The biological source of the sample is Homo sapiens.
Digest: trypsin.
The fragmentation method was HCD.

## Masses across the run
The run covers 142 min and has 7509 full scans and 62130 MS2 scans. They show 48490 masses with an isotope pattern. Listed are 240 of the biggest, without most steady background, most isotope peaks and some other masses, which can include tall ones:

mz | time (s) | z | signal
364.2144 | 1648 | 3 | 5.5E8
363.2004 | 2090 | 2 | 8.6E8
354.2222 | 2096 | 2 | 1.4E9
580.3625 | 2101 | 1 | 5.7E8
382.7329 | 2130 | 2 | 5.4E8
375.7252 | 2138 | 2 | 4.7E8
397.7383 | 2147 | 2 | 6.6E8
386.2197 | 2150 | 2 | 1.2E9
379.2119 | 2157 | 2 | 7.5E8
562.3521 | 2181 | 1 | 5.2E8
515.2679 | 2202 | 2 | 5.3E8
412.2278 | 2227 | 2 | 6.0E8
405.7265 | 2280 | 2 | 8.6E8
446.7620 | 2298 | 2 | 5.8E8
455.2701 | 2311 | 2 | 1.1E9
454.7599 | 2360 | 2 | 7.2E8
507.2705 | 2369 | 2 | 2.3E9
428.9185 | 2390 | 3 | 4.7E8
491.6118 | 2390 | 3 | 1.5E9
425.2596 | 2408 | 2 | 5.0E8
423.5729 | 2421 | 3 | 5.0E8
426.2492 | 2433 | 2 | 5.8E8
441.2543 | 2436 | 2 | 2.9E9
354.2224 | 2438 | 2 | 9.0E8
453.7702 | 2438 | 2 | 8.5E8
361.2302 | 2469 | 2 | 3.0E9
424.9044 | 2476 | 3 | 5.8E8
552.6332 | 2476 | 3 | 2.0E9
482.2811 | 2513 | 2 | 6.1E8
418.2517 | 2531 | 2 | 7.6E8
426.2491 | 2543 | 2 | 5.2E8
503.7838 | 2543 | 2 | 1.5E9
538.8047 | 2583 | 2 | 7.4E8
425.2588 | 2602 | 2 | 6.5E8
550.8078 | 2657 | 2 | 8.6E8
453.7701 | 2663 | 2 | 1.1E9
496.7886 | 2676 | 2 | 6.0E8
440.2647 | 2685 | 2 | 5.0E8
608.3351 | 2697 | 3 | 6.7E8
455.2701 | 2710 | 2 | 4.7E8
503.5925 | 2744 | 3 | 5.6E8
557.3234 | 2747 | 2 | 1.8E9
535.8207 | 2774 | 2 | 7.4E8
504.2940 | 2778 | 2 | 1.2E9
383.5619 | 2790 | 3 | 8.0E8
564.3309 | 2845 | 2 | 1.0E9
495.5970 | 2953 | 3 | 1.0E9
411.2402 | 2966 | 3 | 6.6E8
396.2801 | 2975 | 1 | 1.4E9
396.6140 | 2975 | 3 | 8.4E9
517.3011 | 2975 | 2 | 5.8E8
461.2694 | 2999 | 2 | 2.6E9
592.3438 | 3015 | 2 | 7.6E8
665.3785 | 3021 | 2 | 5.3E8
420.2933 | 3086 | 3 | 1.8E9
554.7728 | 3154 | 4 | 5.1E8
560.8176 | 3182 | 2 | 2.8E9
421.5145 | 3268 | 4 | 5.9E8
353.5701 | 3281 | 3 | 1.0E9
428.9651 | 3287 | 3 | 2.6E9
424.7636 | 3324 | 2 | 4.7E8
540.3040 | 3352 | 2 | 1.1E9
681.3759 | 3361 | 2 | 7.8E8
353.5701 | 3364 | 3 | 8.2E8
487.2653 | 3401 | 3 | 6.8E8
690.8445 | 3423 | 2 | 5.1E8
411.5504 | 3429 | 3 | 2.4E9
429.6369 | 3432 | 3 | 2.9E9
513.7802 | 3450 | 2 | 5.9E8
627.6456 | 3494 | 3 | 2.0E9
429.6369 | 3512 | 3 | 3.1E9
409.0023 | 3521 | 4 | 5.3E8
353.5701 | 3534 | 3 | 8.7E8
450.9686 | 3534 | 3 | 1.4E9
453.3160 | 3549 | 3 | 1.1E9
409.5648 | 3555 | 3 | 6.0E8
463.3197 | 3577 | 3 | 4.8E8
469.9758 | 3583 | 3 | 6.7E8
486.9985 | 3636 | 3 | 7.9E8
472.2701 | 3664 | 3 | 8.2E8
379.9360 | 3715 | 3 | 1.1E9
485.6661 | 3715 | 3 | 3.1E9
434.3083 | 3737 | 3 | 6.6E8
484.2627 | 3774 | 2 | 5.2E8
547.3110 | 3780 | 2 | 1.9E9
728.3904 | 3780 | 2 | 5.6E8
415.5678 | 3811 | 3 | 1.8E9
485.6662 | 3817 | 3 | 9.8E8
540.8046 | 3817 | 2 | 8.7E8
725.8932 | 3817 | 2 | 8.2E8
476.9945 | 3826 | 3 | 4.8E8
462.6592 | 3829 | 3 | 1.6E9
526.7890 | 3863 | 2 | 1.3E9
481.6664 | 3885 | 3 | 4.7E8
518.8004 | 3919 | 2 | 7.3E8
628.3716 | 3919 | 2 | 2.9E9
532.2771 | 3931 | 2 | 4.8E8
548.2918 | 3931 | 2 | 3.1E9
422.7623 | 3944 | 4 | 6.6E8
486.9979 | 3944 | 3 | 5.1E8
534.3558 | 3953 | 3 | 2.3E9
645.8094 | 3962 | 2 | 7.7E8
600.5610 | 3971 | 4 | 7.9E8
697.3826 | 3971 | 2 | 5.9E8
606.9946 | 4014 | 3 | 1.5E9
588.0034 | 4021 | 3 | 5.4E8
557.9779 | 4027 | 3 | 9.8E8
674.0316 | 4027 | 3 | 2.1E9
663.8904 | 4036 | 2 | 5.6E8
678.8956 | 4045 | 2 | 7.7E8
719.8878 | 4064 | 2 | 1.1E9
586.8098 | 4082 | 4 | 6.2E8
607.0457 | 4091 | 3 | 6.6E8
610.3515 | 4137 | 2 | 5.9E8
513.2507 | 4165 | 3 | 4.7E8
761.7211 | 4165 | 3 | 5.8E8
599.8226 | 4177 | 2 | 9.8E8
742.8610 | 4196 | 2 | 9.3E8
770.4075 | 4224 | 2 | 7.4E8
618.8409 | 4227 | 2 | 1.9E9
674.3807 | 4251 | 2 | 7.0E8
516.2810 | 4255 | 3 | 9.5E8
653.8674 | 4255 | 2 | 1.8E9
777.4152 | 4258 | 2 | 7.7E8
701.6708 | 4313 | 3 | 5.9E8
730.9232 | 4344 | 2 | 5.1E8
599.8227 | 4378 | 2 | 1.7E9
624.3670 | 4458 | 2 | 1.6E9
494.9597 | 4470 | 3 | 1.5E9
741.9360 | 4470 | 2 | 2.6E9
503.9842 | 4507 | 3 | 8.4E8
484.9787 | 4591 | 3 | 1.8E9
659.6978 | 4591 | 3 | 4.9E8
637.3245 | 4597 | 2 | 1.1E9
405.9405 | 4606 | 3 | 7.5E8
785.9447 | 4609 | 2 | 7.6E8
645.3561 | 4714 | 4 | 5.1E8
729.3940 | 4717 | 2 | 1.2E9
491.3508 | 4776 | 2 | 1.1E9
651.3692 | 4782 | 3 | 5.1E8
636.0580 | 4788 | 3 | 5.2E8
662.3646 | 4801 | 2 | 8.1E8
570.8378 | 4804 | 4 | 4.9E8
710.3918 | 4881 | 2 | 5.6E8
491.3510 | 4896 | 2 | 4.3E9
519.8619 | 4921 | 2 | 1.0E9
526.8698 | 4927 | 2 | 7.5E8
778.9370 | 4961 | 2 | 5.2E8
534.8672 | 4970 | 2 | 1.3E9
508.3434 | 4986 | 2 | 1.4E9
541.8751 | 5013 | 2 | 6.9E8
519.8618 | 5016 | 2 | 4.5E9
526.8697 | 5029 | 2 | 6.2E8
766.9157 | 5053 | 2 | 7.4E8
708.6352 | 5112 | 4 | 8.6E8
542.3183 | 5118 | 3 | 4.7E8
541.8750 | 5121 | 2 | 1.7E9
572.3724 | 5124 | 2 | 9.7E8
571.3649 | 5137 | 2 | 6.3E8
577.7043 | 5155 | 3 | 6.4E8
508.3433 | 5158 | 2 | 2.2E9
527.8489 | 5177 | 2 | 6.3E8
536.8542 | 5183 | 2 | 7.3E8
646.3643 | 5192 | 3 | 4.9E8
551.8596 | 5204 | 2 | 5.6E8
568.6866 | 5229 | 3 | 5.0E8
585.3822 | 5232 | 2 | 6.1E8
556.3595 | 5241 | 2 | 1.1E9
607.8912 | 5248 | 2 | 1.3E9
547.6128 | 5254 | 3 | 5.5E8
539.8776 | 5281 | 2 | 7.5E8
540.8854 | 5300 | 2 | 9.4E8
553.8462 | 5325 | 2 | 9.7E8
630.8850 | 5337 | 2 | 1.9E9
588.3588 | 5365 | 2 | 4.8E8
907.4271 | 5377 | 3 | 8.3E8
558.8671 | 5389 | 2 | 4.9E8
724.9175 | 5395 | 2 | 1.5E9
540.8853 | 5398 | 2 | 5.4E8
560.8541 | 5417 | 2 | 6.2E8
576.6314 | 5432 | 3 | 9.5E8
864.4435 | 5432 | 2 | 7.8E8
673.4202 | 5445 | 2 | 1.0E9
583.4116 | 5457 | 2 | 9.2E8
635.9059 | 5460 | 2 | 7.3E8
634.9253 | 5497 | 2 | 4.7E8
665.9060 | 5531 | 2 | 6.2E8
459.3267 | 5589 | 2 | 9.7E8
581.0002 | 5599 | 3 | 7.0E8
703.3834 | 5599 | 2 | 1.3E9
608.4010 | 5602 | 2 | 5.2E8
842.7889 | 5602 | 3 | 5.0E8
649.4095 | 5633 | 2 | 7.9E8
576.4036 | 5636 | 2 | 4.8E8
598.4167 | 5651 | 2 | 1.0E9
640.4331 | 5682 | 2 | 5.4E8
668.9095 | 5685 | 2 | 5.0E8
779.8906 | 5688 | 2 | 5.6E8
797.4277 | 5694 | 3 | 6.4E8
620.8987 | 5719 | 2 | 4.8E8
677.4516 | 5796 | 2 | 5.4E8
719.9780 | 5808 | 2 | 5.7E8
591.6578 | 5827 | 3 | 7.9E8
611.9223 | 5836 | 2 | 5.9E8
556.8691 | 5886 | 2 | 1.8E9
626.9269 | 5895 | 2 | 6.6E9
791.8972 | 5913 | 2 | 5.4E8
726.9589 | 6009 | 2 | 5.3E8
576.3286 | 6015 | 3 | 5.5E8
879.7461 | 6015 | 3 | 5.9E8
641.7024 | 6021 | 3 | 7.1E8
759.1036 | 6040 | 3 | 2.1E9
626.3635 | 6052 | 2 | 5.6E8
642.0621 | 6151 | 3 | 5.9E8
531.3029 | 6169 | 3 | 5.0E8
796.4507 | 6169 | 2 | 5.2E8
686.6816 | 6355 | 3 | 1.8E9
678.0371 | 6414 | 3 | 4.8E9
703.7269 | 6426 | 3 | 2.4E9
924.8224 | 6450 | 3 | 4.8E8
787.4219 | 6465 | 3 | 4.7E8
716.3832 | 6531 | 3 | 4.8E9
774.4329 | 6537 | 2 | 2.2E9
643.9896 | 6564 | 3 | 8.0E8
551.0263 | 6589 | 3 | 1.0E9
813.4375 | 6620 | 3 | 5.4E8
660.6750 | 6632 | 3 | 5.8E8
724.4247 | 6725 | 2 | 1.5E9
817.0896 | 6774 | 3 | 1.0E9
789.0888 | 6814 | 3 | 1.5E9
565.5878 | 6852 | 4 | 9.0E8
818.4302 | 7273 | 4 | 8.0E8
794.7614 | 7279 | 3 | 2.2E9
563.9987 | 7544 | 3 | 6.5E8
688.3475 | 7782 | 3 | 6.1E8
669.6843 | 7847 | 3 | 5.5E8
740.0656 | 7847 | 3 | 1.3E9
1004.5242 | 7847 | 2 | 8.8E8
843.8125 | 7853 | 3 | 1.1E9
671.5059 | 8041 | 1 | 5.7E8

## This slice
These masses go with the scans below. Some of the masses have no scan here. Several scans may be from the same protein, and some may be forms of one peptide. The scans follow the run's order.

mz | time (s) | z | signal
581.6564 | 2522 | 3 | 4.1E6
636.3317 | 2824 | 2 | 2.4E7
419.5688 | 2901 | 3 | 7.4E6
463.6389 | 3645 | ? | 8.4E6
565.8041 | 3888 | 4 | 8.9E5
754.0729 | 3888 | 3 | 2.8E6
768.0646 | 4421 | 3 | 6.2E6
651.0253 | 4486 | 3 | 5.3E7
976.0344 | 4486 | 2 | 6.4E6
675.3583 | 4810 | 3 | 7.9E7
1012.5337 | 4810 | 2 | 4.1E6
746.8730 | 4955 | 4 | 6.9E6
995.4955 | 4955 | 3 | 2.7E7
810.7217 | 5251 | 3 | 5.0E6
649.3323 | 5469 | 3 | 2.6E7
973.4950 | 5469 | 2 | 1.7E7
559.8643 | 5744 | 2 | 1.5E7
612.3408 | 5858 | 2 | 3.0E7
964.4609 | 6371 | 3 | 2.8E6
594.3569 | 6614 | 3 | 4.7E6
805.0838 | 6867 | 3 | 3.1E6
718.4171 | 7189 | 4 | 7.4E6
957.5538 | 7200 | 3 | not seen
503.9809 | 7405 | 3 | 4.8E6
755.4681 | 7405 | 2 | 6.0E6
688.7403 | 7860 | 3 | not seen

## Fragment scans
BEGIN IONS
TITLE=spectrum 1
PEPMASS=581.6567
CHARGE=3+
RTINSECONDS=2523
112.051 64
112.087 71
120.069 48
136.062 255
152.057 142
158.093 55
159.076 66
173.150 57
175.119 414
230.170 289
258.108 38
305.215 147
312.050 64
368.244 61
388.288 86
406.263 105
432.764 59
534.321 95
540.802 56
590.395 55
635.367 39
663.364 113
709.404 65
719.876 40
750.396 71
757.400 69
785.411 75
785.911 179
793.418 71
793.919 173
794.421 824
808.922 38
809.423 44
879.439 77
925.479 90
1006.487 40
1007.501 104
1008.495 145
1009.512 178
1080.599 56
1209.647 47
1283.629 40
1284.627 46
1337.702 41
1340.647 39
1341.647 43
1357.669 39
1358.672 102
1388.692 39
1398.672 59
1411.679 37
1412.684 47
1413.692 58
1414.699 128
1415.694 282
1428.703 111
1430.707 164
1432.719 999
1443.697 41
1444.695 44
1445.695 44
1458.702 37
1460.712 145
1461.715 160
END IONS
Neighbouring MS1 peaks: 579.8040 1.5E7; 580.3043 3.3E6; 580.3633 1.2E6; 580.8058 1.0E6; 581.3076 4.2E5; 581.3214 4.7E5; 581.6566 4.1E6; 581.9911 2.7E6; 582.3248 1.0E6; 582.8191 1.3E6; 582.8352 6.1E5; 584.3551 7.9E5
Ion assignments:
175.119,y1 +R
368.244,y3(2+) +QK(+304.21)
432.764,y4(2+) +E
1080.599,y6 +SE
540.802,y6(2+)
1209.647,y7 +E
1337.702,y8 +Q
406.263,b1 +(+304.21)-T
534.321,b2 +Q
663.364,b3 +E
750.396,b4 +S
879.439,b5 +E
158.093,y1-17
590.395,y2-17
635.367,a3
112.087,imm. R-17
305.215,whole tag
Sequence: (+304.21)-TQESEEQK(+304.21)R (prob. 99%)
Source protein: Glutamate dehydrogenase 2, mitochondrial (GLUD2, P49448)

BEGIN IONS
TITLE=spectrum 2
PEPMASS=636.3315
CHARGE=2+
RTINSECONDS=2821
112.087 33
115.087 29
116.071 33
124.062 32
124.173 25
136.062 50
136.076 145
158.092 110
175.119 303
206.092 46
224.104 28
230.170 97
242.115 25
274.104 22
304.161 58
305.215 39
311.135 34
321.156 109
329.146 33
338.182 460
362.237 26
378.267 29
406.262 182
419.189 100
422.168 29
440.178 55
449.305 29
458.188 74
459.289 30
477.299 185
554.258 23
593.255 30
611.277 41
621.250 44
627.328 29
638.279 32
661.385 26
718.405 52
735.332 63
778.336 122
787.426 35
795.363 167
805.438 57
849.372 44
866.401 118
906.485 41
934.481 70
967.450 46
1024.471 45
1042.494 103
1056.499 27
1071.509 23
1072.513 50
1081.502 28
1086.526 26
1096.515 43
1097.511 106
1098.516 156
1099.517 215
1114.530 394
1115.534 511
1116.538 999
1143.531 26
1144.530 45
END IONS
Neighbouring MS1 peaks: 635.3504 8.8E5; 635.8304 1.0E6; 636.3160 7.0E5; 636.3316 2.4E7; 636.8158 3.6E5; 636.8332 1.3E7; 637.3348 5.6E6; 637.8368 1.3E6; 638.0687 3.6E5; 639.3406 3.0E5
Ion assignments:
175.119,y1 +R
338.182,y2 +Y
554.258,y4 +SE
611.277,y5 +G
795.363,y7 +PS
866.401,y8 +A
406.262,b1 +(+304.21)-T
477.299,b2 +A
661.385,b4 +PS
718.405,b5 +G
805.438,b6 +S
934.481,b7 +E
158.092,y1-17
321.156,y2-17
778.336,y7-17
849.372,y8-17
459.289,b2-18
787.426,b6-18
378.267,a1
449.305,a2
906.485,a7
627.328,precursor-18(2+)
224.104,internal PSG-18
242.115,internal PSG
274.104,internal GSE
329.146,internal PSGS
458.188,internal PSGSE
621.250,internal PSGSEY
112.087,imm. R-17
136.076,imm. Y
305.215,whole tag
Sequence: (+304.21)-TAPSGSEYR (prob. 99%)
Source protein: Pleiotropic regulator 1 (PLRG1, O43660)

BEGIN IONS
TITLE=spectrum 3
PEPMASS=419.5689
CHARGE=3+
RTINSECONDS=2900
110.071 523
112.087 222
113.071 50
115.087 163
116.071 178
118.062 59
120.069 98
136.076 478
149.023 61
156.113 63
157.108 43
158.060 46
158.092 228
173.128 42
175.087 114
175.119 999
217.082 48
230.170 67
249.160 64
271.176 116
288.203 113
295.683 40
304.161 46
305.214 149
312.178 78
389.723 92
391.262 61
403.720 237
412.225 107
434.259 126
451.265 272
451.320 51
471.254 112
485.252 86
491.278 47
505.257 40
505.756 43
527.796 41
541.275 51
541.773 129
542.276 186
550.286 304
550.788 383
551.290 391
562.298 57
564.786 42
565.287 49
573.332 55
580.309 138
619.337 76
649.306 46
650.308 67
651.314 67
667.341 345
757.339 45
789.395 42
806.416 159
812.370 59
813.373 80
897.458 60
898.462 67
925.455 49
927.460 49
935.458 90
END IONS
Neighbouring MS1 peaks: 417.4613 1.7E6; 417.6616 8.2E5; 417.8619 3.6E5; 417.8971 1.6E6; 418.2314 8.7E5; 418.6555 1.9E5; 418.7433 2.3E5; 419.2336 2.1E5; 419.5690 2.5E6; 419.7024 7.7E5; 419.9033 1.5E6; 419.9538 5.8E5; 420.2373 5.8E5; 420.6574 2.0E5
Ion assignments:
175.119,y1 +R
288.203,y2 +L
451.265,y3 +Y
580.309,y4 +E
667.341,y5 +S
412.225,y6(2+) +R
434.259,b1 +(+304.21)-E
295.683,b2(2+) +R
403.720,b4(2+) +SE
485.252,b5(2+) +Y
157.108,y1-18
158.092,y1-17
271.176,y2-17
562.298,y4-18
650.308,y5-17
806.416,y6-17
573.332,b2-17
217.082,internal SE
112.087,imm. R-17
136.076,imm. Y
305.214,whole tag
Sequence: (+304.21)-ERSEYLR (prob. 99%)
Source protein: Coiled-coil domain-containing protein 9 (CCDC9, Q9Y3X0)

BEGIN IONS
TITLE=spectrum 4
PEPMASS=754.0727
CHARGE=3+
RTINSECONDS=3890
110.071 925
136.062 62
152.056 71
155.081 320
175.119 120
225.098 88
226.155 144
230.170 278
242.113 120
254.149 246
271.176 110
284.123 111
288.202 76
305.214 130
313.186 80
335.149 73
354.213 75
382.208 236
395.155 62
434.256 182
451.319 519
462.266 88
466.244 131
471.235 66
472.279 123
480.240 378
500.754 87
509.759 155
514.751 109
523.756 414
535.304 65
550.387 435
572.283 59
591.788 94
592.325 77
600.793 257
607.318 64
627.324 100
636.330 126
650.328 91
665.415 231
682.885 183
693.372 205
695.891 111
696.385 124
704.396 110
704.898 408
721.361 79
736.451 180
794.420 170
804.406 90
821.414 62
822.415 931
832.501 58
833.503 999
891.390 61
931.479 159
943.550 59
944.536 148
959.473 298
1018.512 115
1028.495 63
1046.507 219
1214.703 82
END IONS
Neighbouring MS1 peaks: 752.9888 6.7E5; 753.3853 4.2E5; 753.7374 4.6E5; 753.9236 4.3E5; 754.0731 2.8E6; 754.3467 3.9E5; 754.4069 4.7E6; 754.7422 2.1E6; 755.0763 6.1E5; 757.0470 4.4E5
Ion assignments:
451.319,y1 +K(+304.21)
550.387,y2 +V
665.415,y3 +D
736.451,y4 +A
833.503,y5 +P
1214.703,y9
434.256,b1 +(+304.21)-E
535.304,b2 +T
592.325,b3 +G
693.372,b4 +T
822.415,b5 +E
959.473,b6 +H
480.240,b6(2+)
1046.507,b7 +S
523.756,b7(2+)
572.283,b8(2+) +P
600.793,b9(2+) +G
650.328,b10(2+) +V
943.550,y6-18
944.536,y6-17
472.279,y6-18(2+)
804.406,b5-18
471.235,b6-18(2+)
1028.495,b7-18
514.751,b7-18(2+)
591.788,b9-18(2+)
794.420,a5
931.479,a6
1018.512,a7
155.081,internal PG
225.098,internal HS
242.113,internal SPG
254.149,internal PGV
284.123,internal PAD
382.208,internal PGVQ
110.071,imm. H
305.214,whole tag
Sequence: (+304.21)-ETGTEHSPGVQPADVK(+304.21) (prob. 99%)
Source protein: Mth938 domain-containing protein (AAMDC, Q9H7C9)

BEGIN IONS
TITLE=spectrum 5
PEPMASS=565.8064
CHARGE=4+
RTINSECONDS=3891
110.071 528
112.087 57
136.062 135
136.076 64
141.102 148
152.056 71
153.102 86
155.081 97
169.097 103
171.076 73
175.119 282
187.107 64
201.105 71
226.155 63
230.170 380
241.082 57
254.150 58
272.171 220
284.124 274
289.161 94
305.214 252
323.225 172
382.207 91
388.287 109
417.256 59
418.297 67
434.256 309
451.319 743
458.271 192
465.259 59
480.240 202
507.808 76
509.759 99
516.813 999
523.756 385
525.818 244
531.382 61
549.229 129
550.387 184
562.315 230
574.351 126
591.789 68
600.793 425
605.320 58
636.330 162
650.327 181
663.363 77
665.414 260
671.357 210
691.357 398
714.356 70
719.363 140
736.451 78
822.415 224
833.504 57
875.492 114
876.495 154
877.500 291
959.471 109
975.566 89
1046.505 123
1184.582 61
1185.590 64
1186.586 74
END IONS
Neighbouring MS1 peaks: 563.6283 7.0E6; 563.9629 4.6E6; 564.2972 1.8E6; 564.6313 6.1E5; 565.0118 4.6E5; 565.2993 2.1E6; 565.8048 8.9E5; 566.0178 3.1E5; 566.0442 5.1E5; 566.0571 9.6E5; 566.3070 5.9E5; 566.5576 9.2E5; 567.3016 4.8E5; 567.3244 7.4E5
The same neutral mass as scan 4, in a different charge state and at about the same time. The peaks in common include that scan's b7(2+), b9(2+), b10(2+), y1, y2, y3, y4 and y5.
Ion assignments:
451.319,y1 +K(+304.21)
550.387,y2 +V
665.414,y3 +D
736.451,y4 +A
833.504,y5 +P
417.256,y5(2+)
434.256,b1 +(+304.21)-E
822.415,b5
959.471,b6 +H
480.240,b6(2+)
1046.505,b7 +S
523.756,b7(2+)
600.793,b9(2+) +PG
650.327,b10(2+) +V
714.356,b11(2+) +Q
591.789,b9-18(2+)
254.150,internal PGV
284.124,internal PAD
382.207,internal PGVQ
110.071,imm. H
305.214,whole tag
Sequence: (+304.21)-ETGTEHSPGVQPADVK(+304.21) (prob. 99%)
Source protein: Mth938 domain-containing protein (AAMDC, Q9H7C9)

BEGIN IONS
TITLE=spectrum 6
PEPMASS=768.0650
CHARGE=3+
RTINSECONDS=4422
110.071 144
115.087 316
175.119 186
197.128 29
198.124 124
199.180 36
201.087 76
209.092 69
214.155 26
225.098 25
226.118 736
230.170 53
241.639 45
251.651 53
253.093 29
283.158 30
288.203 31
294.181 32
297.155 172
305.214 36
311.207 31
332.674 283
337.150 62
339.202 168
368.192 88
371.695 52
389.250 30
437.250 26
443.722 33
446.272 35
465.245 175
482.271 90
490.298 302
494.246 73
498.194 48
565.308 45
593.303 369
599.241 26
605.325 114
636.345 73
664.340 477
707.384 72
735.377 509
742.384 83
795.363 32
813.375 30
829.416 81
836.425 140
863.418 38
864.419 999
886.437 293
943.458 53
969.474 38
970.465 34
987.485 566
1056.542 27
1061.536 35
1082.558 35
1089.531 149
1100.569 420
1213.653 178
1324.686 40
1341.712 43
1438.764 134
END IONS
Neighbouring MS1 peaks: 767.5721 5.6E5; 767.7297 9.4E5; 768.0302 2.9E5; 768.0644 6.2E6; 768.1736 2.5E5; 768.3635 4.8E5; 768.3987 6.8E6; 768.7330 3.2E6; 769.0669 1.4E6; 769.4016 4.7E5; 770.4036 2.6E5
Ion assignments:
175.119,y1 +R
288.203,y2 +I
389.250,y3 +T
490.298,y4 +T
605.325,y5 +D
742.384,y6 +H
371.695,y6(2+)
829.416,y7 +S
886.437,y8 +G
443.722,y8(2+)
987.485,y9 +T
494.246,y9(2+)
1100.569,y10 +I
1213.653,y11 +I
1341.712,y12 +Q
1438.764,y13 +P
465.245,b1 +(+304.21)-C(+57.02)
593.303,b2 +Q
664.340,b3 +A
735.377,b4 +A
864.419,b5 +E
1089.531,b7 +PQ
969.474,y9-18
970.465,y9-17
1082.558,y10-18
1324.686,y12-17
943.458,b6-18
437.250,a1
565.308,a2
636.345,a3
707.384,a4
836.425,a5
1061.536,a7
198.124,internal PQ-28
201.087,internal AE
225.098,internal SH
226.118,internal PQ
253.093,internal HD
339.202,internal PQI
110.071,imm. H
305.214,whole tag
Sequence: (+304.21)-C(+57.02)QAAEPQIITGSHDTTIR (prob. 99%)
Source protein: Pleiotropic regulator 1 (PLRG1, O43660)

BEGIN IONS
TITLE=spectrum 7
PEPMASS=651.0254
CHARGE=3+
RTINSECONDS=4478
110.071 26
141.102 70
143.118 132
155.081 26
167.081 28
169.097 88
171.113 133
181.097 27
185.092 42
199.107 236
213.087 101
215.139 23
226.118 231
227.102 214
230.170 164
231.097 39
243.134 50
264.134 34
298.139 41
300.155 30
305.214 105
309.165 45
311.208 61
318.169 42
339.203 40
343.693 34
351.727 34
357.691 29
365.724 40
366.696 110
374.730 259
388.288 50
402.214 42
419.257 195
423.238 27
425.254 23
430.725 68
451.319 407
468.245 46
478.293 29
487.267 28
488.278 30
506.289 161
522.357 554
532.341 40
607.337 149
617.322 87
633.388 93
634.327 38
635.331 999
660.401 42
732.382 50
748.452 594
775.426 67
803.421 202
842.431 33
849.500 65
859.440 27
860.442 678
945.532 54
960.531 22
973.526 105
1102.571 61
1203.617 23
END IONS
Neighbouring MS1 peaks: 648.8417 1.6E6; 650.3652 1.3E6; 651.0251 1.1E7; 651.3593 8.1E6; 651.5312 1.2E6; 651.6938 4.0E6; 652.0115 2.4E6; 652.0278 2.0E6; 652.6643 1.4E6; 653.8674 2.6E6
Ion assignments:
451.319,y1 +K(+304.21)
522.357,y2 +A
748.452,y4 +PE
374.730,y4(2+)
849.500,y5 +T
425.254,y5(2+)
419.257,b1 +(+304.21)-N
506.289,b2 +S
635.331,b3 +E
732.382,b4 +P
803.421,b5 +A
860.442,b6 +G
973.526,b7 +L
1102.571,b8 +E
1203.617,b9 +T
633.388,y3-18
365.724,y4-18(2+)
960.531,y6-18
488.278,b2-18
617.322,b3-18
842.431,b6-18
478.293,a2
607.337,a3
775.426,a5
945.532,a7
141.102,internal PA-28
143.118,internal GL-28
169.097,internal PA
171.113,internal GL
181.097,internal TP-18
199.107,internal TP
213.087,internal ET-18
215.139,internal LE-28
226.118,internal PAG
227.102,internal EP
231.097,internal ET
243.134,internal LE
298.139,internal EPA
300.155,internal GLE
339.203,internal PAGL
468.245,internal PAGLE
305.214,whole tag
Sequence: (+304.21)-NSEPAGLETPEAK(+304.21) (prob. 99%)
Source protein: Bifunctional glutamate/proline--tRNA ligase (EPRS1, P07814)

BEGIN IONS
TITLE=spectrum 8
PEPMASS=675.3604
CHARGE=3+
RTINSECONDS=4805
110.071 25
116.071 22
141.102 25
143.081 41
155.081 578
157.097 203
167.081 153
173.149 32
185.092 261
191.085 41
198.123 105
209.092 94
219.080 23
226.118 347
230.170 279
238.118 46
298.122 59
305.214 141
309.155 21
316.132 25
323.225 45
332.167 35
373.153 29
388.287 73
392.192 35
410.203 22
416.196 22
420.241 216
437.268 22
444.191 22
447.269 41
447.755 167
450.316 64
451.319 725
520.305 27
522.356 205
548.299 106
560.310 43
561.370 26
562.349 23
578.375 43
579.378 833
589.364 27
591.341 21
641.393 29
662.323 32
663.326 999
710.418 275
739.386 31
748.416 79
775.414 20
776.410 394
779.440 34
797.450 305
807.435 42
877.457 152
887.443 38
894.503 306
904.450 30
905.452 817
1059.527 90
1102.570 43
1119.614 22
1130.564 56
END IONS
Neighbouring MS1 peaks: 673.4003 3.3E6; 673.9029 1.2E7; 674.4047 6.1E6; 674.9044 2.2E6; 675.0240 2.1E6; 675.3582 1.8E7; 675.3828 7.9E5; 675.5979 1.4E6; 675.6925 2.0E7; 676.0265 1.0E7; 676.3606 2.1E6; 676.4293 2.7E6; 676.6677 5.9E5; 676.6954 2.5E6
Ion assignments:
451.319,y1 +K(+304.21)
522.356,y2 +A
579.378,y3 +G
710.418,y4 +M
797.450,y5 +S
894.503,y6 +P
447.755,y6(2+)
1119.614,y9 +PGA
560.310,y9(2+)
420.241,b1 +(+304.21)-D
548.299,b2 +Q
663.326,b3 +D
776.410,b4 +L
905.452,b5 +E
1059.527,b7 +PG
1130.564,b8 +A
561.370,y3-18
562.349,y3-17
779.440,y5-18
887.443,b5-18
520.305,a2
748.416,a4
877.457,a5
1102.570,a8
155.081,internal PG
157.097,internal PS-28
167.081,internal PS-18
185.092,internal PS
191.085,internal SM-28
219.080,internal SM
226.118,internal PGA
298.122,internal PSM-18
316.132,internal PSM
373.153,internal PSMG
410.203,internal PGAPS
444.191,internal PSMGA
305.214,whole tag
Sequence: (+304.21)-DQDLEPGAPSMGAK(+304.21) (prob. 99%)
Source protein: Bifunctional glutamate/proline--tRNA ligase (EPRS1, P07814)

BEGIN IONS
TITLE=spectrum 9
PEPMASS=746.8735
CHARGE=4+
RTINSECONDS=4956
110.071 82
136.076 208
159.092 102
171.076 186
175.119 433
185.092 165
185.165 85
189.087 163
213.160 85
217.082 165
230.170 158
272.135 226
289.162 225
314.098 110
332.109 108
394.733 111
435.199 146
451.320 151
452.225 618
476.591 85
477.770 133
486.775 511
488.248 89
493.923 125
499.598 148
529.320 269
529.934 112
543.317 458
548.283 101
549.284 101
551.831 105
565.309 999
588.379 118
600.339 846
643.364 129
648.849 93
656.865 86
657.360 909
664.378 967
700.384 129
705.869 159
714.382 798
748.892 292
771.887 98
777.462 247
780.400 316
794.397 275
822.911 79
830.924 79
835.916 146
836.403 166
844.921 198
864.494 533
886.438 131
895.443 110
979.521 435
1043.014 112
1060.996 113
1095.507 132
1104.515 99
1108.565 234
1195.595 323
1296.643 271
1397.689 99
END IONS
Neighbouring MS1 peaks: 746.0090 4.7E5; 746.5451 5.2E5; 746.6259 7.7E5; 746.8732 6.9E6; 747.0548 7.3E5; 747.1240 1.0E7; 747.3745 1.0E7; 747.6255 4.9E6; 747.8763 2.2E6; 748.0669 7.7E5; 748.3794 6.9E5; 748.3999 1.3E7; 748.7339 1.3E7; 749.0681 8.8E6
Ion assignments:
175.119,y1 +R
289.162,y2 +N
452.225,y3 +Y
565.309,y4 +L
664.378,y5 +V
777.462,y6 +L
864.494,y7 +S
979.521,y8 +D
1108.565,y9 +E
1195.595,y10 +S
1296.643,y11 +T
1397.689,y12 +T
394.733,b4(2+)
486.775,b6(2+) +PS
543.317,b7(2+) +L
600.339,b8(2+) +N
657.360,b9(2+) +N
714.382,b10(2+) +N
794.397,b11(2+) +C(+57.02)
844.921,b12(2+) +T
895.443,b13(2+) +T
1060.996,b16(2+) +SED
1104.515,b17(2+) +S
272.135,y2-17
435.199,y3-17
548.283,y4-17
477.770,b6-18(2+)
648.849,b9-17(2+)
705.869,b10-17(2+)
835.916,b12-18(2+)
836.403,b12-17(2+)
886.438,b13-18(2+)
1095.507,b17-18(2+)
171.076,internal TS-18
185.092,internal PS
185.165,internal LV-28
189.087,internal TS
213.160,internal LV
217.082,internal SE
314.098,internal SED-18
332.109,internal SED
136.076,imm. Y
Sequence: (+304.21)-ERPTPSLNNNC(+57.02)TTSEDSLVLYNR (prob. 99%)
Source protein: Bifunctional glutamate/proline--tRNA ligase (EPRS1, P07814)

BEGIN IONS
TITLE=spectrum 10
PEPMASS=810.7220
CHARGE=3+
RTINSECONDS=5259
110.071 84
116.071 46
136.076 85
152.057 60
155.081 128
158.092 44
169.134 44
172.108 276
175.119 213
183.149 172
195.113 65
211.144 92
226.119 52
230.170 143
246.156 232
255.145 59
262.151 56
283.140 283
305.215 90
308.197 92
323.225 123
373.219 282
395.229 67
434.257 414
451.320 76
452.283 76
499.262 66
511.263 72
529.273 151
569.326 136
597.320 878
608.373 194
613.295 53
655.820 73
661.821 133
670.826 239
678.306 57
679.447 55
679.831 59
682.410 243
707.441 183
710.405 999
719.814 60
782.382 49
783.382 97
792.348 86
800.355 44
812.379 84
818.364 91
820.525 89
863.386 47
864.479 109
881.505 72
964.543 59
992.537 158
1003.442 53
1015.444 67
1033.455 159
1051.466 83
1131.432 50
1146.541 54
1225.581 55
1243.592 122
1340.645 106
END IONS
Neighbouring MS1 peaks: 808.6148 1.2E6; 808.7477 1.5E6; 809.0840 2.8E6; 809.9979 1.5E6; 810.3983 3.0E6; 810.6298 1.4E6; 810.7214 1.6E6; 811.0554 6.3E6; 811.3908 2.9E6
Ion assignments:
175.119,y1 +R
373.219,y3 +PT
1131.432,y10
719.814,y13(2+) +PPL
434.257,b1 +(+304.21)-E
597.320,b2 +Y
710.405,b3 +I
864.479,b5 +PG
992.537,b6 +Q
158.092,y1-17
529.273,y5-98
818.364,y8-98
1033.455,y10-98
1146.541,y11-98
1243.592,y12-98
1340.645,y13-98
670.826,y13-98(2+)
569.326,a2
682.410,a3
964.543,a6
155.081,internal PG
183.149,internal IP-28
195.113,internal PP
211.144,internal IP
226.119,internal QP
283.140,internal PGQ
308.197,internal PPL
395.229,internal PPLS
136.076,imm. Y
305.215,whole tag
Sequence: (+304.21)-EYIPGQPPLSQSSDSS(+79.97)PTR (prob. 80%); alternatively (+304.21)-EYIPGQPPLSQSSDS(+79.97)SPTR (prob. 15%)
Source protein: Bifunctional glutamate/proline--tRNA ligase (EPRS1, P07814)

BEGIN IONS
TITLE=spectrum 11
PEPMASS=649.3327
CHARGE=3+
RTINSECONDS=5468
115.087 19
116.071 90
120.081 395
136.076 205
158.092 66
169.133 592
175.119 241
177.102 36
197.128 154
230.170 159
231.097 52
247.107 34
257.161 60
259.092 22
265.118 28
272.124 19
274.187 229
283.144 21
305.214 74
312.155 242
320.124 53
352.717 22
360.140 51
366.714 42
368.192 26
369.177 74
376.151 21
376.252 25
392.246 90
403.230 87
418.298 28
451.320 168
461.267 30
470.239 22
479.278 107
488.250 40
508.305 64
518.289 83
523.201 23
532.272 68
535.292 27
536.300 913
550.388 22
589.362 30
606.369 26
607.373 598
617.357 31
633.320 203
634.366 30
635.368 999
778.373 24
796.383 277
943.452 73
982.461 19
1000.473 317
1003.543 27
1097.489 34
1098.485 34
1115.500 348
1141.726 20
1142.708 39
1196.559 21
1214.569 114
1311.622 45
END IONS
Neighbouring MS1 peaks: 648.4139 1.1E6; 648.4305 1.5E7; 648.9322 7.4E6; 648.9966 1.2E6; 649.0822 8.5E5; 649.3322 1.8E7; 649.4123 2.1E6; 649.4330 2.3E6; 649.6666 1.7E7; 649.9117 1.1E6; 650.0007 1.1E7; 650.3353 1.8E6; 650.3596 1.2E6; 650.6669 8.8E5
Ion assignments:
175.119,y1 +R
274.187,y2 +V
403.230,y3 +E
532.272,y4 +E
633.320,y5 +T
796.383,y6 +Y
943.452,y7 +F
1000.473,y8 +G
1115.500,y9 +D
1214.569,y10 +V
1311.622,y11 +P
392.246,b1 +(+304.21)-S
479.278,b2 +S
536.300,b3 +G
635.368,b4 +V
1003.543,b8
158.092,y1-17
257.161,y2-17
778.373,y6-18
982.461,y8-18
1097.489,y9-18
1196.559,y10-18
461.267,b2-18
518.289,b3-18
617.357,b4-18
508.305,a3
607.373,a4
169.133,internal VP-28
197.128,internal VP
231.097,internal TE
247.107,internal YT-18
259.092,internal EE
265.118,internal YT
272.124,internal VDG
312.155,internal PVD
320.124,internal DGF
360.140,internal TEE
369.177,internal PVDG
523.201,internal YTEE
120.081,imm. F
136.076,imm. Y
305.214,whole tag
1098.485,y9-18+i
Sequence: (+304.21)-SSGVPVDGFYTEEVR (prob. 99%)
Source protein: Cancer-related nucleoside-triphosphatase (NTPCR, Q9BSD7)

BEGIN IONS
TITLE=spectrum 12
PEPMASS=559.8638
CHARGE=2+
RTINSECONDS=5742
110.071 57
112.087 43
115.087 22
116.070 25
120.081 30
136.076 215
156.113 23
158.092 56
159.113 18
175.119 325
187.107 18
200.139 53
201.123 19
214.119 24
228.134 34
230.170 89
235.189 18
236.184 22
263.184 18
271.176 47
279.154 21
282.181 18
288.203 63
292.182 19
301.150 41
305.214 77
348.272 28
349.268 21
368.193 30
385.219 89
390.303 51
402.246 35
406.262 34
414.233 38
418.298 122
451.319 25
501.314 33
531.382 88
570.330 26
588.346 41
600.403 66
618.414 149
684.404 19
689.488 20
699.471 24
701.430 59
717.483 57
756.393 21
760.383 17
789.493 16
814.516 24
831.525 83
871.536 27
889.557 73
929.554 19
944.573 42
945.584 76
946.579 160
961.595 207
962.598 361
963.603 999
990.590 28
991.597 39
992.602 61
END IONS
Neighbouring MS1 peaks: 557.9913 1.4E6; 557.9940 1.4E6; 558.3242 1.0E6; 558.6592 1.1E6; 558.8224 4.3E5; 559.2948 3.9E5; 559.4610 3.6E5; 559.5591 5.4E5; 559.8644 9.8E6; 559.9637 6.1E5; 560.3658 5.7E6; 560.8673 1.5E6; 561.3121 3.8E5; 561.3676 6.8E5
Ion assignments:
175.119,y1 +R
288.203,y2 +I
402.246,y3 +N
501.314,y4 +V
588.346,y5 +S
701.430,y6 +L
418.298,b1 +(+304.21)-L
531.382,b2 +L
618.414,b3 +S
717.483,b4 +V
831.525,b5 +N
158.092,y1-17
271.176,y2-17
385.219,y3-17
570.330,y5-18
684.404,y6-17
600.403,b3-18
699.471,b4-18
390.303,a1
689.488,a4
301.150,internal SVN
414.233,internal LSVN
112.087,imm. R-17
305.214,whole tag
Sequence: (+304.21)-LLSVNIR (prob. 99%)
Source protein: Bifunctional glutamate/proline--tRNA ligase (EPRS1, P07814)

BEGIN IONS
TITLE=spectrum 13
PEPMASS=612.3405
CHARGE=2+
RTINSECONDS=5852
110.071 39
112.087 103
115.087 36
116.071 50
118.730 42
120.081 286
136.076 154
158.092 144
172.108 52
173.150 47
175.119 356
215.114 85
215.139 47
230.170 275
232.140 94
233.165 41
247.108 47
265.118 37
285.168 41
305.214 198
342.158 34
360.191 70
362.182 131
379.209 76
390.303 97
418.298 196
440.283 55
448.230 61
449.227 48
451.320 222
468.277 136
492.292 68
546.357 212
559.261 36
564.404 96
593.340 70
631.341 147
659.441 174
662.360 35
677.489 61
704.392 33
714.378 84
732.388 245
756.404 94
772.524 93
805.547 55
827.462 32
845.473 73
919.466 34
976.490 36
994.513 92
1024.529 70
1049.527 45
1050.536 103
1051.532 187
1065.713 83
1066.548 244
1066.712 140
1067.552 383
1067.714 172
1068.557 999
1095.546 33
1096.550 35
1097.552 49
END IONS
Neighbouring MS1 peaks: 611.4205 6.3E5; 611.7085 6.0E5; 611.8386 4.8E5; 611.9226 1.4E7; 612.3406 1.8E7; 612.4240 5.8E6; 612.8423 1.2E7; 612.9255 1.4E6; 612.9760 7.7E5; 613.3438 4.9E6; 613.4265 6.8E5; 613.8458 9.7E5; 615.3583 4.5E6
Ion assignments:
175.119,y1 +R
232.140,y2 +G
379.209,y3 +F
492.292,y4 +L
593.340,y5 +T
756.404,y6 +Y
468.277,b1 +(+304.21)-Y
631.341,b2 +Y
732.388,b3 +T
845.473,b4 +L
158.092,y1-17
215.114,y2-17
362.182,y3-17
714.378,b3-18
827.462,b4-18
440.283,a1
704.392,a3
112.087,imm. R-17
120.081,imm. F
136.076,imm. Y
305.214,whole tag
Sequence: (+304.21)-YYTLFGR (prob. 99%)
Source protein: Bifunctional glutamate/proline--tRNA ligase (EPRS1, P07814)

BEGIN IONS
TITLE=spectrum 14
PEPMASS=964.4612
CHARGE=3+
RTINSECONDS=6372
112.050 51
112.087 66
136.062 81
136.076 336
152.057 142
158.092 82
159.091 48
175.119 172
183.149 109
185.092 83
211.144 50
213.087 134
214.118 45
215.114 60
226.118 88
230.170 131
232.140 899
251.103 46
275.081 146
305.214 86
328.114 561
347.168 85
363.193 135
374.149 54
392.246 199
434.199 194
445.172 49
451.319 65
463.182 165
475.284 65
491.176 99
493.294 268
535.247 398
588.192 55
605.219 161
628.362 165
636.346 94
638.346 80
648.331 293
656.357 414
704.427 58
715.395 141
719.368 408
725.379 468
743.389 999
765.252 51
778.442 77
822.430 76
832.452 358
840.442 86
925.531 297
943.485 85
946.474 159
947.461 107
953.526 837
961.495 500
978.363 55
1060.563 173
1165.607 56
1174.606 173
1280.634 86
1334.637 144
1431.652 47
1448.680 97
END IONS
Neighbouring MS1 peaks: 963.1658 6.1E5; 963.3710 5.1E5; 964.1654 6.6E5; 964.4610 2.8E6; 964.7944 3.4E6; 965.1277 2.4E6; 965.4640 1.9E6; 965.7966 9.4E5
Ion assignments:
175.119,y1 +R
232.140,y2 +G
347.168,y3 +D
434.199,y4 +S
535.247,y5 +T
648.331,y6 +L
719.368,y7 +A
832.452,y8 +L
961.495,y9 +E
1060.563,y10 +V
1174.606,y11 +N
1334.637,y12 +C(+57.02)
1448.680,y13 +N
392.246,b1 +(+304.21)-S
493.294,b2 +T
656.357,b3 +Y
743.389,b4 +S
840.442,b5 +P
953.526,b6 +L
1165.607,b8 +PD
1280.634,b9 +D
158.092,y1-17
215.114,y2-17
943.485,y9-18
1431.652,y13-17
475.284,b2-18
638.346,b3-18
725.379,b4-18
822.430,b5-18
628.362,a3
715.395,a4
925.531,a6
183.149,internal PL-28
185.092,internal SP
211.144,internal PL
213.087,internal PD
214.118,internal NV
251.103,internal YS
275.081,internal NC(+57.02)
328.114,internal PDD
374.149,internal C(+57.02)NV
491.176,internal PDDY
605.219,internal PDDYN
765.252,internal PDDYNC(+57.02)
112.087,imm. R-17
136.076,imm. Y
305.214,whole tag
Sequence: (+304.21)-STYSPLPDDYNC(+57.02)NVELALTSDGR (prob. 99%)
Source protein: Large ribosomal subunit protein mL42 (MRPL42, Q9Y6G3)

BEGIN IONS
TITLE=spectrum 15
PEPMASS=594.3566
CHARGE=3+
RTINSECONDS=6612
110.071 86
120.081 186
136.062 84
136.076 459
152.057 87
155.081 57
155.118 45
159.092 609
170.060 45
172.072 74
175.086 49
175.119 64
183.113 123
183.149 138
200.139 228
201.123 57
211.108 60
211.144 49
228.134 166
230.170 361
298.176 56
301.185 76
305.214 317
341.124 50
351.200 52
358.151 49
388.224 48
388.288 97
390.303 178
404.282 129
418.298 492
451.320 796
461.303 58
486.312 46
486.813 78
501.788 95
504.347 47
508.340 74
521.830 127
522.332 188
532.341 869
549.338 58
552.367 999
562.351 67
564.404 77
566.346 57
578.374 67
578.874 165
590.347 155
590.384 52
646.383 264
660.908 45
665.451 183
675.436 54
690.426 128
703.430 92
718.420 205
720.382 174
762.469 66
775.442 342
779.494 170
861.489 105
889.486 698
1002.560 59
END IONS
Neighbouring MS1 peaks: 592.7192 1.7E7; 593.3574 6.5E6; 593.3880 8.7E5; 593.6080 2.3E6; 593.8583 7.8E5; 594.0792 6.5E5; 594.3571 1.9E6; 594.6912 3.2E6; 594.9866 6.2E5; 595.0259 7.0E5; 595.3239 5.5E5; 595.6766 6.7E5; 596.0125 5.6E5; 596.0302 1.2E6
Ion assignments:
451.320,y1 +K(+304.21)
552.367,y2 +T
665.451,y3 +I
779.494,y4 +N
418.298,b1 +(+304.21)-I
532.341,b2 +N
718.420,b3 +W
775.442,b4 +G
889.486,b5 +N
1002.560,b6 +L
762.469,y4-17
390.303,a1
504.347,a2
690.426,a3
861.489,a5
172.072,internal GN
200.139,internal NL-28
228.134,internal NL
358.151,internal NWG
159.092,imm. W
305.214,whole tag
Sequence: (+304.21)-INWGNLNITK(+304.21) (prob. 99%)
Source protein: Bifunctional glutamate/proline--tRNA ligase (EPRS1, P07814)

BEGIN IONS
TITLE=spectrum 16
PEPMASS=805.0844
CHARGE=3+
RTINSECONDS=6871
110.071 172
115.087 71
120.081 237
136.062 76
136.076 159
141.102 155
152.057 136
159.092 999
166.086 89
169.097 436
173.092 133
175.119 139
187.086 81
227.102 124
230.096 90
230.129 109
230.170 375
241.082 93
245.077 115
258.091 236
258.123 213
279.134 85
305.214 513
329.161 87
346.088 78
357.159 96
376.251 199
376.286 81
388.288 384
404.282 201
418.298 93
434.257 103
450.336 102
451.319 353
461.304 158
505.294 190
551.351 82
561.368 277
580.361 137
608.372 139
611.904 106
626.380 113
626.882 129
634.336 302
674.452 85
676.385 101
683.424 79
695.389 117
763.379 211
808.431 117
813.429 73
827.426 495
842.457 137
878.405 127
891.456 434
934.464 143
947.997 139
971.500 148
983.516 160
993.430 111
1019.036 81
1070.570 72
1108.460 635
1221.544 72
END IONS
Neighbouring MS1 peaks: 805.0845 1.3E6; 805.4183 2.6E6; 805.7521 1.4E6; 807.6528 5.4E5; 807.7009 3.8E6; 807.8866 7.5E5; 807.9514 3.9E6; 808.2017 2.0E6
Ion assignments:
376.251,b1 +(+304.21)-A
505.294,b2 +E
634.336,b3 +E
763.379,b4 +E
878.405,b5 +D
993.430,b6 +D
1108.460,b7 +D
1221.544,b8 +I
827.426,b9(2+) +K(+304.21)
891.456,b10(2+) +Q
947.997,b11(2+) +L
983.516,b12(2+) +A
1019.036,b13(2+) +A
173.092,y2-18
329.161,internal AAW
346.088,internal DDD
674.452,internal IK(+304.21)Q
159.092,imm. W
305.214,whole tag
Sequence: (+304.21)-AEEEDDDIK(+304.21)QLAAWAT (prob. 99%)
Source protein: Charged multivesicular body protein 4c (CHMP4C, Q96CF2)

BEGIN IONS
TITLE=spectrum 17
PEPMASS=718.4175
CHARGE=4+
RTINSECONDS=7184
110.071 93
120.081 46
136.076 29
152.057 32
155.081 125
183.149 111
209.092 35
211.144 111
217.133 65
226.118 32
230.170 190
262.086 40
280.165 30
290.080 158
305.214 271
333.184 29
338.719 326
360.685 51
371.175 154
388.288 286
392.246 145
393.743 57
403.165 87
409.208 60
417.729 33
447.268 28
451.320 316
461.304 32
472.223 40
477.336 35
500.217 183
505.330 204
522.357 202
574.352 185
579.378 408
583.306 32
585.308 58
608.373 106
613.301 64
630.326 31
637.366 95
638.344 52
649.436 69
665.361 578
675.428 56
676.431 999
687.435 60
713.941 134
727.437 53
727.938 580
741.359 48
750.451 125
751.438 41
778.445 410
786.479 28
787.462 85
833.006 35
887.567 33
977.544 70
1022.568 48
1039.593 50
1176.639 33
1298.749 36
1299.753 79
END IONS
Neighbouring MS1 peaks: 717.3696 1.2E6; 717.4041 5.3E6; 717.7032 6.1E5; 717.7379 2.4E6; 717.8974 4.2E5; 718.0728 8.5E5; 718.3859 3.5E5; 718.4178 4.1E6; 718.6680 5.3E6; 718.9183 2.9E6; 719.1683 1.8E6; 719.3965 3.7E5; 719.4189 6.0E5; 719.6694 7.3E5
Ion assignments:
451.320,y1 +K(+304.21)
522.357,y2 +A
579.378,y3 +G
676.431,y4 +P
338.719,y4(2+)
392.246,b1 +(+304.21)-S
505.330,b2 +L
665.361,b3 +C(+57.02)
778.445,b4 +I
1022.568,b6 +PF
727.938,b7(2+) +K(+304.21)
833.006,b9(2+) +PL
977.544,b11(2+) +C(+57.02)E
787.462,y5-17
477.336,a2
637.366,a3
750.451,a4
155.081,internal PG
183.149,internal IP-28
211.144,internal IP
226.118,internal QP
262.086,internal C(+57.02)E-28
290.080,internal C(+57.02)E
371.175,internal C(+57.02)IP
403.165,internal LC(+57.02)E
500.217,internal PLC(+57.02)E
613.301,internal PLC(+57.02)EL
741.359,internal PLC(+57.02)ELQ
887.567,internal PFK(+304.21)PL
120.081,imm. F
305.214,whole tag
Sequence: (+304.21)-SLC(+57.02)IPFK(+304.21)PLC(+57.02)ELQPGAK(+304.21) (prob. 99%)
Source protein: Bifunctional glutamate/proline--tRNA ligase (EPRS1, P07814)

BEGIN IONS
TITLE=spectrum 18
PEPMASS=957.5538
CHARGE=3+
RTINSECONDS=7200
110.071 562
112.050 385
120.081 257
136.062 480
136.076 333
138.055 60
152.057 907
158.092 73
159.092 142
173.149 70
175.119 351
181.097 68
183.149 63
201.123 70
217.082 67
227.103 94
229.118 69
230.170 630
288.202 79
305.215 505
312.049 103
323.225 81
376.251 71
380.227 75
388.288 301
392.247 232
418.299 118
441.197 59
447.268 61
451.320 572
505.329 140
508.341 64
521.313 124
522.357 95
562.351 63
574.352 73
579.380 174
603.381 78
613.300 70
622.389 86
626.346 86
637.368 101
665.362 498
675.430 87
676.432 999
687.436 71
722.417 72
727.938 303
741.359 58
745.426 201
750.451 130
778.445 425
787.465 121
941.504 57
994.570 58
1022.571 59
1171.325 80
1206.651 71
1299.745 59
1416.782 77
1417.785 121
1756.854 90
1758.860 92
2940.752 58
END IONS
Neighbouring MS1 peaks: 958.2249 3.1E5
Same neutral mass as scan 17, in a different charge state and at about the same time. Recurring here: scan 17's b3, b4, b6, b7(2+), y1, y2, y3 and y4.
Ion assignments:
451.320,y1 +K(+304.21)
522.357,y2 +A
579.380,y3 +G
676.432,y4 +P
1206.651,y8
1416.782,y10 +PL
392.247,b1 +(+304.21)-S
505.329,b2 +L
665.362,b3 +C(+57.02)
778.445,b4 +I
1022.571,b6 +PF
727.938,b7(2+) +K(+304.21)
562.351,y3-17
787.465,y5-17
637.368,a3
750.451,a4
994.570,a6
613.300,internal PLC(+57.02)EL
741.359,internal PLC(+57.02)ELQ
120.081,imm. F
305.215,whole tag
1417.785,y10+i
Sequence: (+304.21)-SLC(+57.02)IPFK(+304.21)PLC(+57.02)ELQPGAK(+304.21) (prob. 99%)
Source protein: Bifunctional glutamate/proline--tRNA ligase (EPRS1, P07814)

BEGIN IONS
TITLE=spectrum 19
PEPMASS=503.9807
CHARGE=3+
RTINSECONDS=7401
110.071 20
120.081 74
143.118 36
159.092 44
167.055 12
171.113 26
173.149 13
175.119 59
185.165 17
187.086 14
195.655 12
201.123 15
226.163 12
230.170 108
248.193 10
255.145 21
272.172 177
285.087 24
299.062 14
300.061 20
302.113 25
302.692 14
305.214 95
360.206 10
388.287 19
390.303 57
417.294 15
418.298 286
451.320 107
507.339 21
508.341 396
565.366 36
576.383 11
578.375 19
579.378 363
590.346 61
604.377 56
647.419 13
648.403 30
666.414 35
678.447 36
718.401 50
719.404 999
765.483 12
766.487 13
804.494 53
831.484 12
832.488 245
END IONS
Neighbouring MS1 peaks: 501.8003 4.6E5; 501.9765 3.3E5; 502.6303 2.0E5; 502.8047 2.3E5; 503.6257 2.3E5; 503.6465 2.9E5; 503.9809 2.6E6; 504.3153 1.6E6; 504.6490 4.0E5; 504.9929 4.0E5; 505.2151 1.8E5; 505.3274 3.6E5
Ion assignments:
451.320,y1 +K(+304.21)
226.163,y1(2+)
508.341,y2 +G
579.378,y3 +A
678.447,y4 +V
418.298,b1 +(+304.21)-L
604.377,b2 +W
719.404,b3 +D
832.488,b4 +L
390.303,a1
576.383,a2
804.494,a4
143.118,internal VA-28
171.113,internal VA
302.113,internal WD
159.092,imm. W
305.214,whole tag
Sequence: (+304.21)-LWDLVAGK(+304.21) (prob. 99%)
Source protein: Pleiotropic regulator 1 (PLRG1, O43660)

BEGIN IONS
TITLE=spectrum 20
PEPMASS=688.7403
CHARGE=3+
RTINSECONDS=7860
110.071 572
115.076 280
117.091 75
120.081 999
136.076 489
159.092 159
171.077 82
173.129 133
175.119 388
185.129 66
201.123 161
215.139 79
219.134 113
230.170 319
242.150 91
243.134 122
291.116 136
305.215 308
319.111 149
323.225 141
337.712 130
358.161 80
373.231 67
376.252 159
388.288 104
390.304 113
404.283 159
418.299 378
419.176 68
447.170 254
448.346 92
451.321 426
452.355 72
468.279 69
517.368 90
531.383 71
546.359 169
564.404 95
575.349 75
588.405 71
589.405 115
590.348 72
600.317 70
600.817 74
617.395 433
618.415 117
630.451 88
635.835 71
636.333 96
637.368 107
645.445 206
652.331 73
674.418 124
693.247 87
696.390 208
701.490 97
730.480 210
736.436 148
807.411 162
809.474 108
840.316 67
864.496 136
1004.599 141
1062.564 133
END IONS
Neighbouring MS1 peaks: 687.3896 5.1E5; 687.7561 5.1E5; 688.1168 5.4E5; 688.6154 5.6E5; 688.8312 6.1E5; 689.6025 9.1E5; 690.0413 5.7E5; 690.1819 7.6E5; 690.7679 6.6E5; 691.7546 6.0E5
Ion assignments:
175.119,y1 +R
637.368,y5
736.436,y6 +V
864.496,y7 +Q
418.299,b1 +(+304.21)-L
546.359,b2 +Q
617.395,b3 +A
730.480,b4 +I
390.304,a1
589.405,a3
358.161,internal LED
120.081,imm. F
305.215,whole tag
Sequence: (+304.21)-LQAILEDIQVTLFTR (prob. 99%)
Source protein: Bifunctional glutamate/proline--tRNA ligase (EPRS1, P07814)

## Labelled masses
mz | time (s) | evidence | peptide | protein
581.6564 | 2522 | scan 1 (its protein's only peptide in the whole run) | (+304.21)-TQESEEQK(+304.21)R | GLUD2 (rests on one peptide)
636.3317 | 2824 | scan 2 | (+304.21)-TAPSGSEYR | PLRG1
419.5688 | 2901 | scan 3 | (+304.21)-ERSEYLR | CCDC9
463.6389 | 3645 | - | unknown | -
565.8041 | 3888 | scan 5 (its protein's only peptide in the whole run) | (+304.21)-ETGTEHSPGVQPADVK(+304.21) | AAMDC (rests on one peptide)
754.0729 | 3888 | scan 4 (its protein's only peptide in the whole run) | (+304.21)-ETGTEHSPGVQPADVK(+304.21) | AAMDC (rests on one peptide)
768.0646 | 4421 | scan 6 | (+304.21)-C(+57.02)QAAEPQIITGSHDTTIR | PLRG1
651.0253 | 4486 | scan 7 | (+304.21)-NSEPAGLETPEAK(+304.21) | EPRS1
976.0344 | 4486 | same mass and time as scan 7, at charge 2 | (+304.21)-NSEPAGLETPEAK(+304.21) | EPRS1
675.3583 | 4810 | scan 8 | (+304.21)-DQDLEPGAPSMGAK(+304.21) | EPRS1
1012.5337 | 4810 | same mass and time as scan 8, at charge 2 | (+304.21)-DQDLEPGAPSMGAK(+304.21) | EPRS1
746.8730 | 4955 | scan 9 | (+304.21)-ERPTPSLNNNC(+57.02)TTSEDSLVLYNR | EPRS1
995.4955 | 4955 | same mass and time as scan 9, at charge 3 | (+304.21)-ERPTPSLNNNC(+57.02)TTSEDSLVLYNR | EPRS1
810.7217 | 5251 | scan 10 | (+304.21)-EYIPGQPPLSQSSDSS(+79.97)PTR (site uncertain) | EPRS1
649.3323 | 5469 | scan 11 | (+304.21)-SSGVPVDGFYTEEVR | NTPCR
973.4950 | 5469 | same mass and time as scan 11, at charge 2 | (+304.21)-SSGVPVDGFYTEEVR | NTPCR
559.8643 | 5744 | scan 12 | (+304.21)-LLSVNIR | EPRS1
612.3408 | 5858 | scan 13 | (+304.21)-YYTLFGR | EPRS1
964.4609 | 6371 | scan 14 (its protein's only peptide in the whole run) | (+304.21)-STYSPLPDDYNC(+57.02)NVELALTSDGR | MRPL42 (rests on one peptide)
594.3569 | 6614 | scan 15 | (+304.21)-INWGNLNITK(+304.21) | EPRS1
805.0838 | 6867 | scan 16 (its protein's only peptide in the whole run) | (+304.21)-AEEEDDDIK(+304.21)QLAAWAT | CHMP4C (rests on one peptide)
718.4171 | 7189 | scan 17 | (+304.21)-SLC(+57.02)IPFK(+304.21)PLC(+57.02)ELQPGAK(+304.21) | EPRS1
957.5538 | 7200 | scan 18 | (+304.21)-SLC(+57.02)IPFK(+304.21)PLC(+57.02)ELQPGAK(+304.21) | EPRS1
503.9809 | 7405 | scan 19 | (+304.21)-LWDLVAGK(+304.21) | PLRG1
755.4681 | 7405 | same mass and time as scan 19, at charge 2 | (+304.21)-LWDLVAGK(+304.21) | PLRG1
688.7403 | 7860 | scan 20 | (+304.21)-LQAILEDIQVTLFTR | EPRS1

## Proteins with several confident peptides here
- Scans 2, 6 and 19: 3 peptides of Pleiotropic regulator 1 (PLRG1, O43660). These scans cover residues 141-149 and 338-363 of its 514 residues.
- Scans 7, 8, 9, 10, 12, 13, 15, 17, 18 and 20: 9 peptides of Bifunctional glutamate/proline--tRNA ligase (EPRS1, P07814). These scans cover residues 569-578, 734-756, 871-902, 1334-1340, 1401-1415, 1464-1494 and 1504-1510 of its 1512 residues.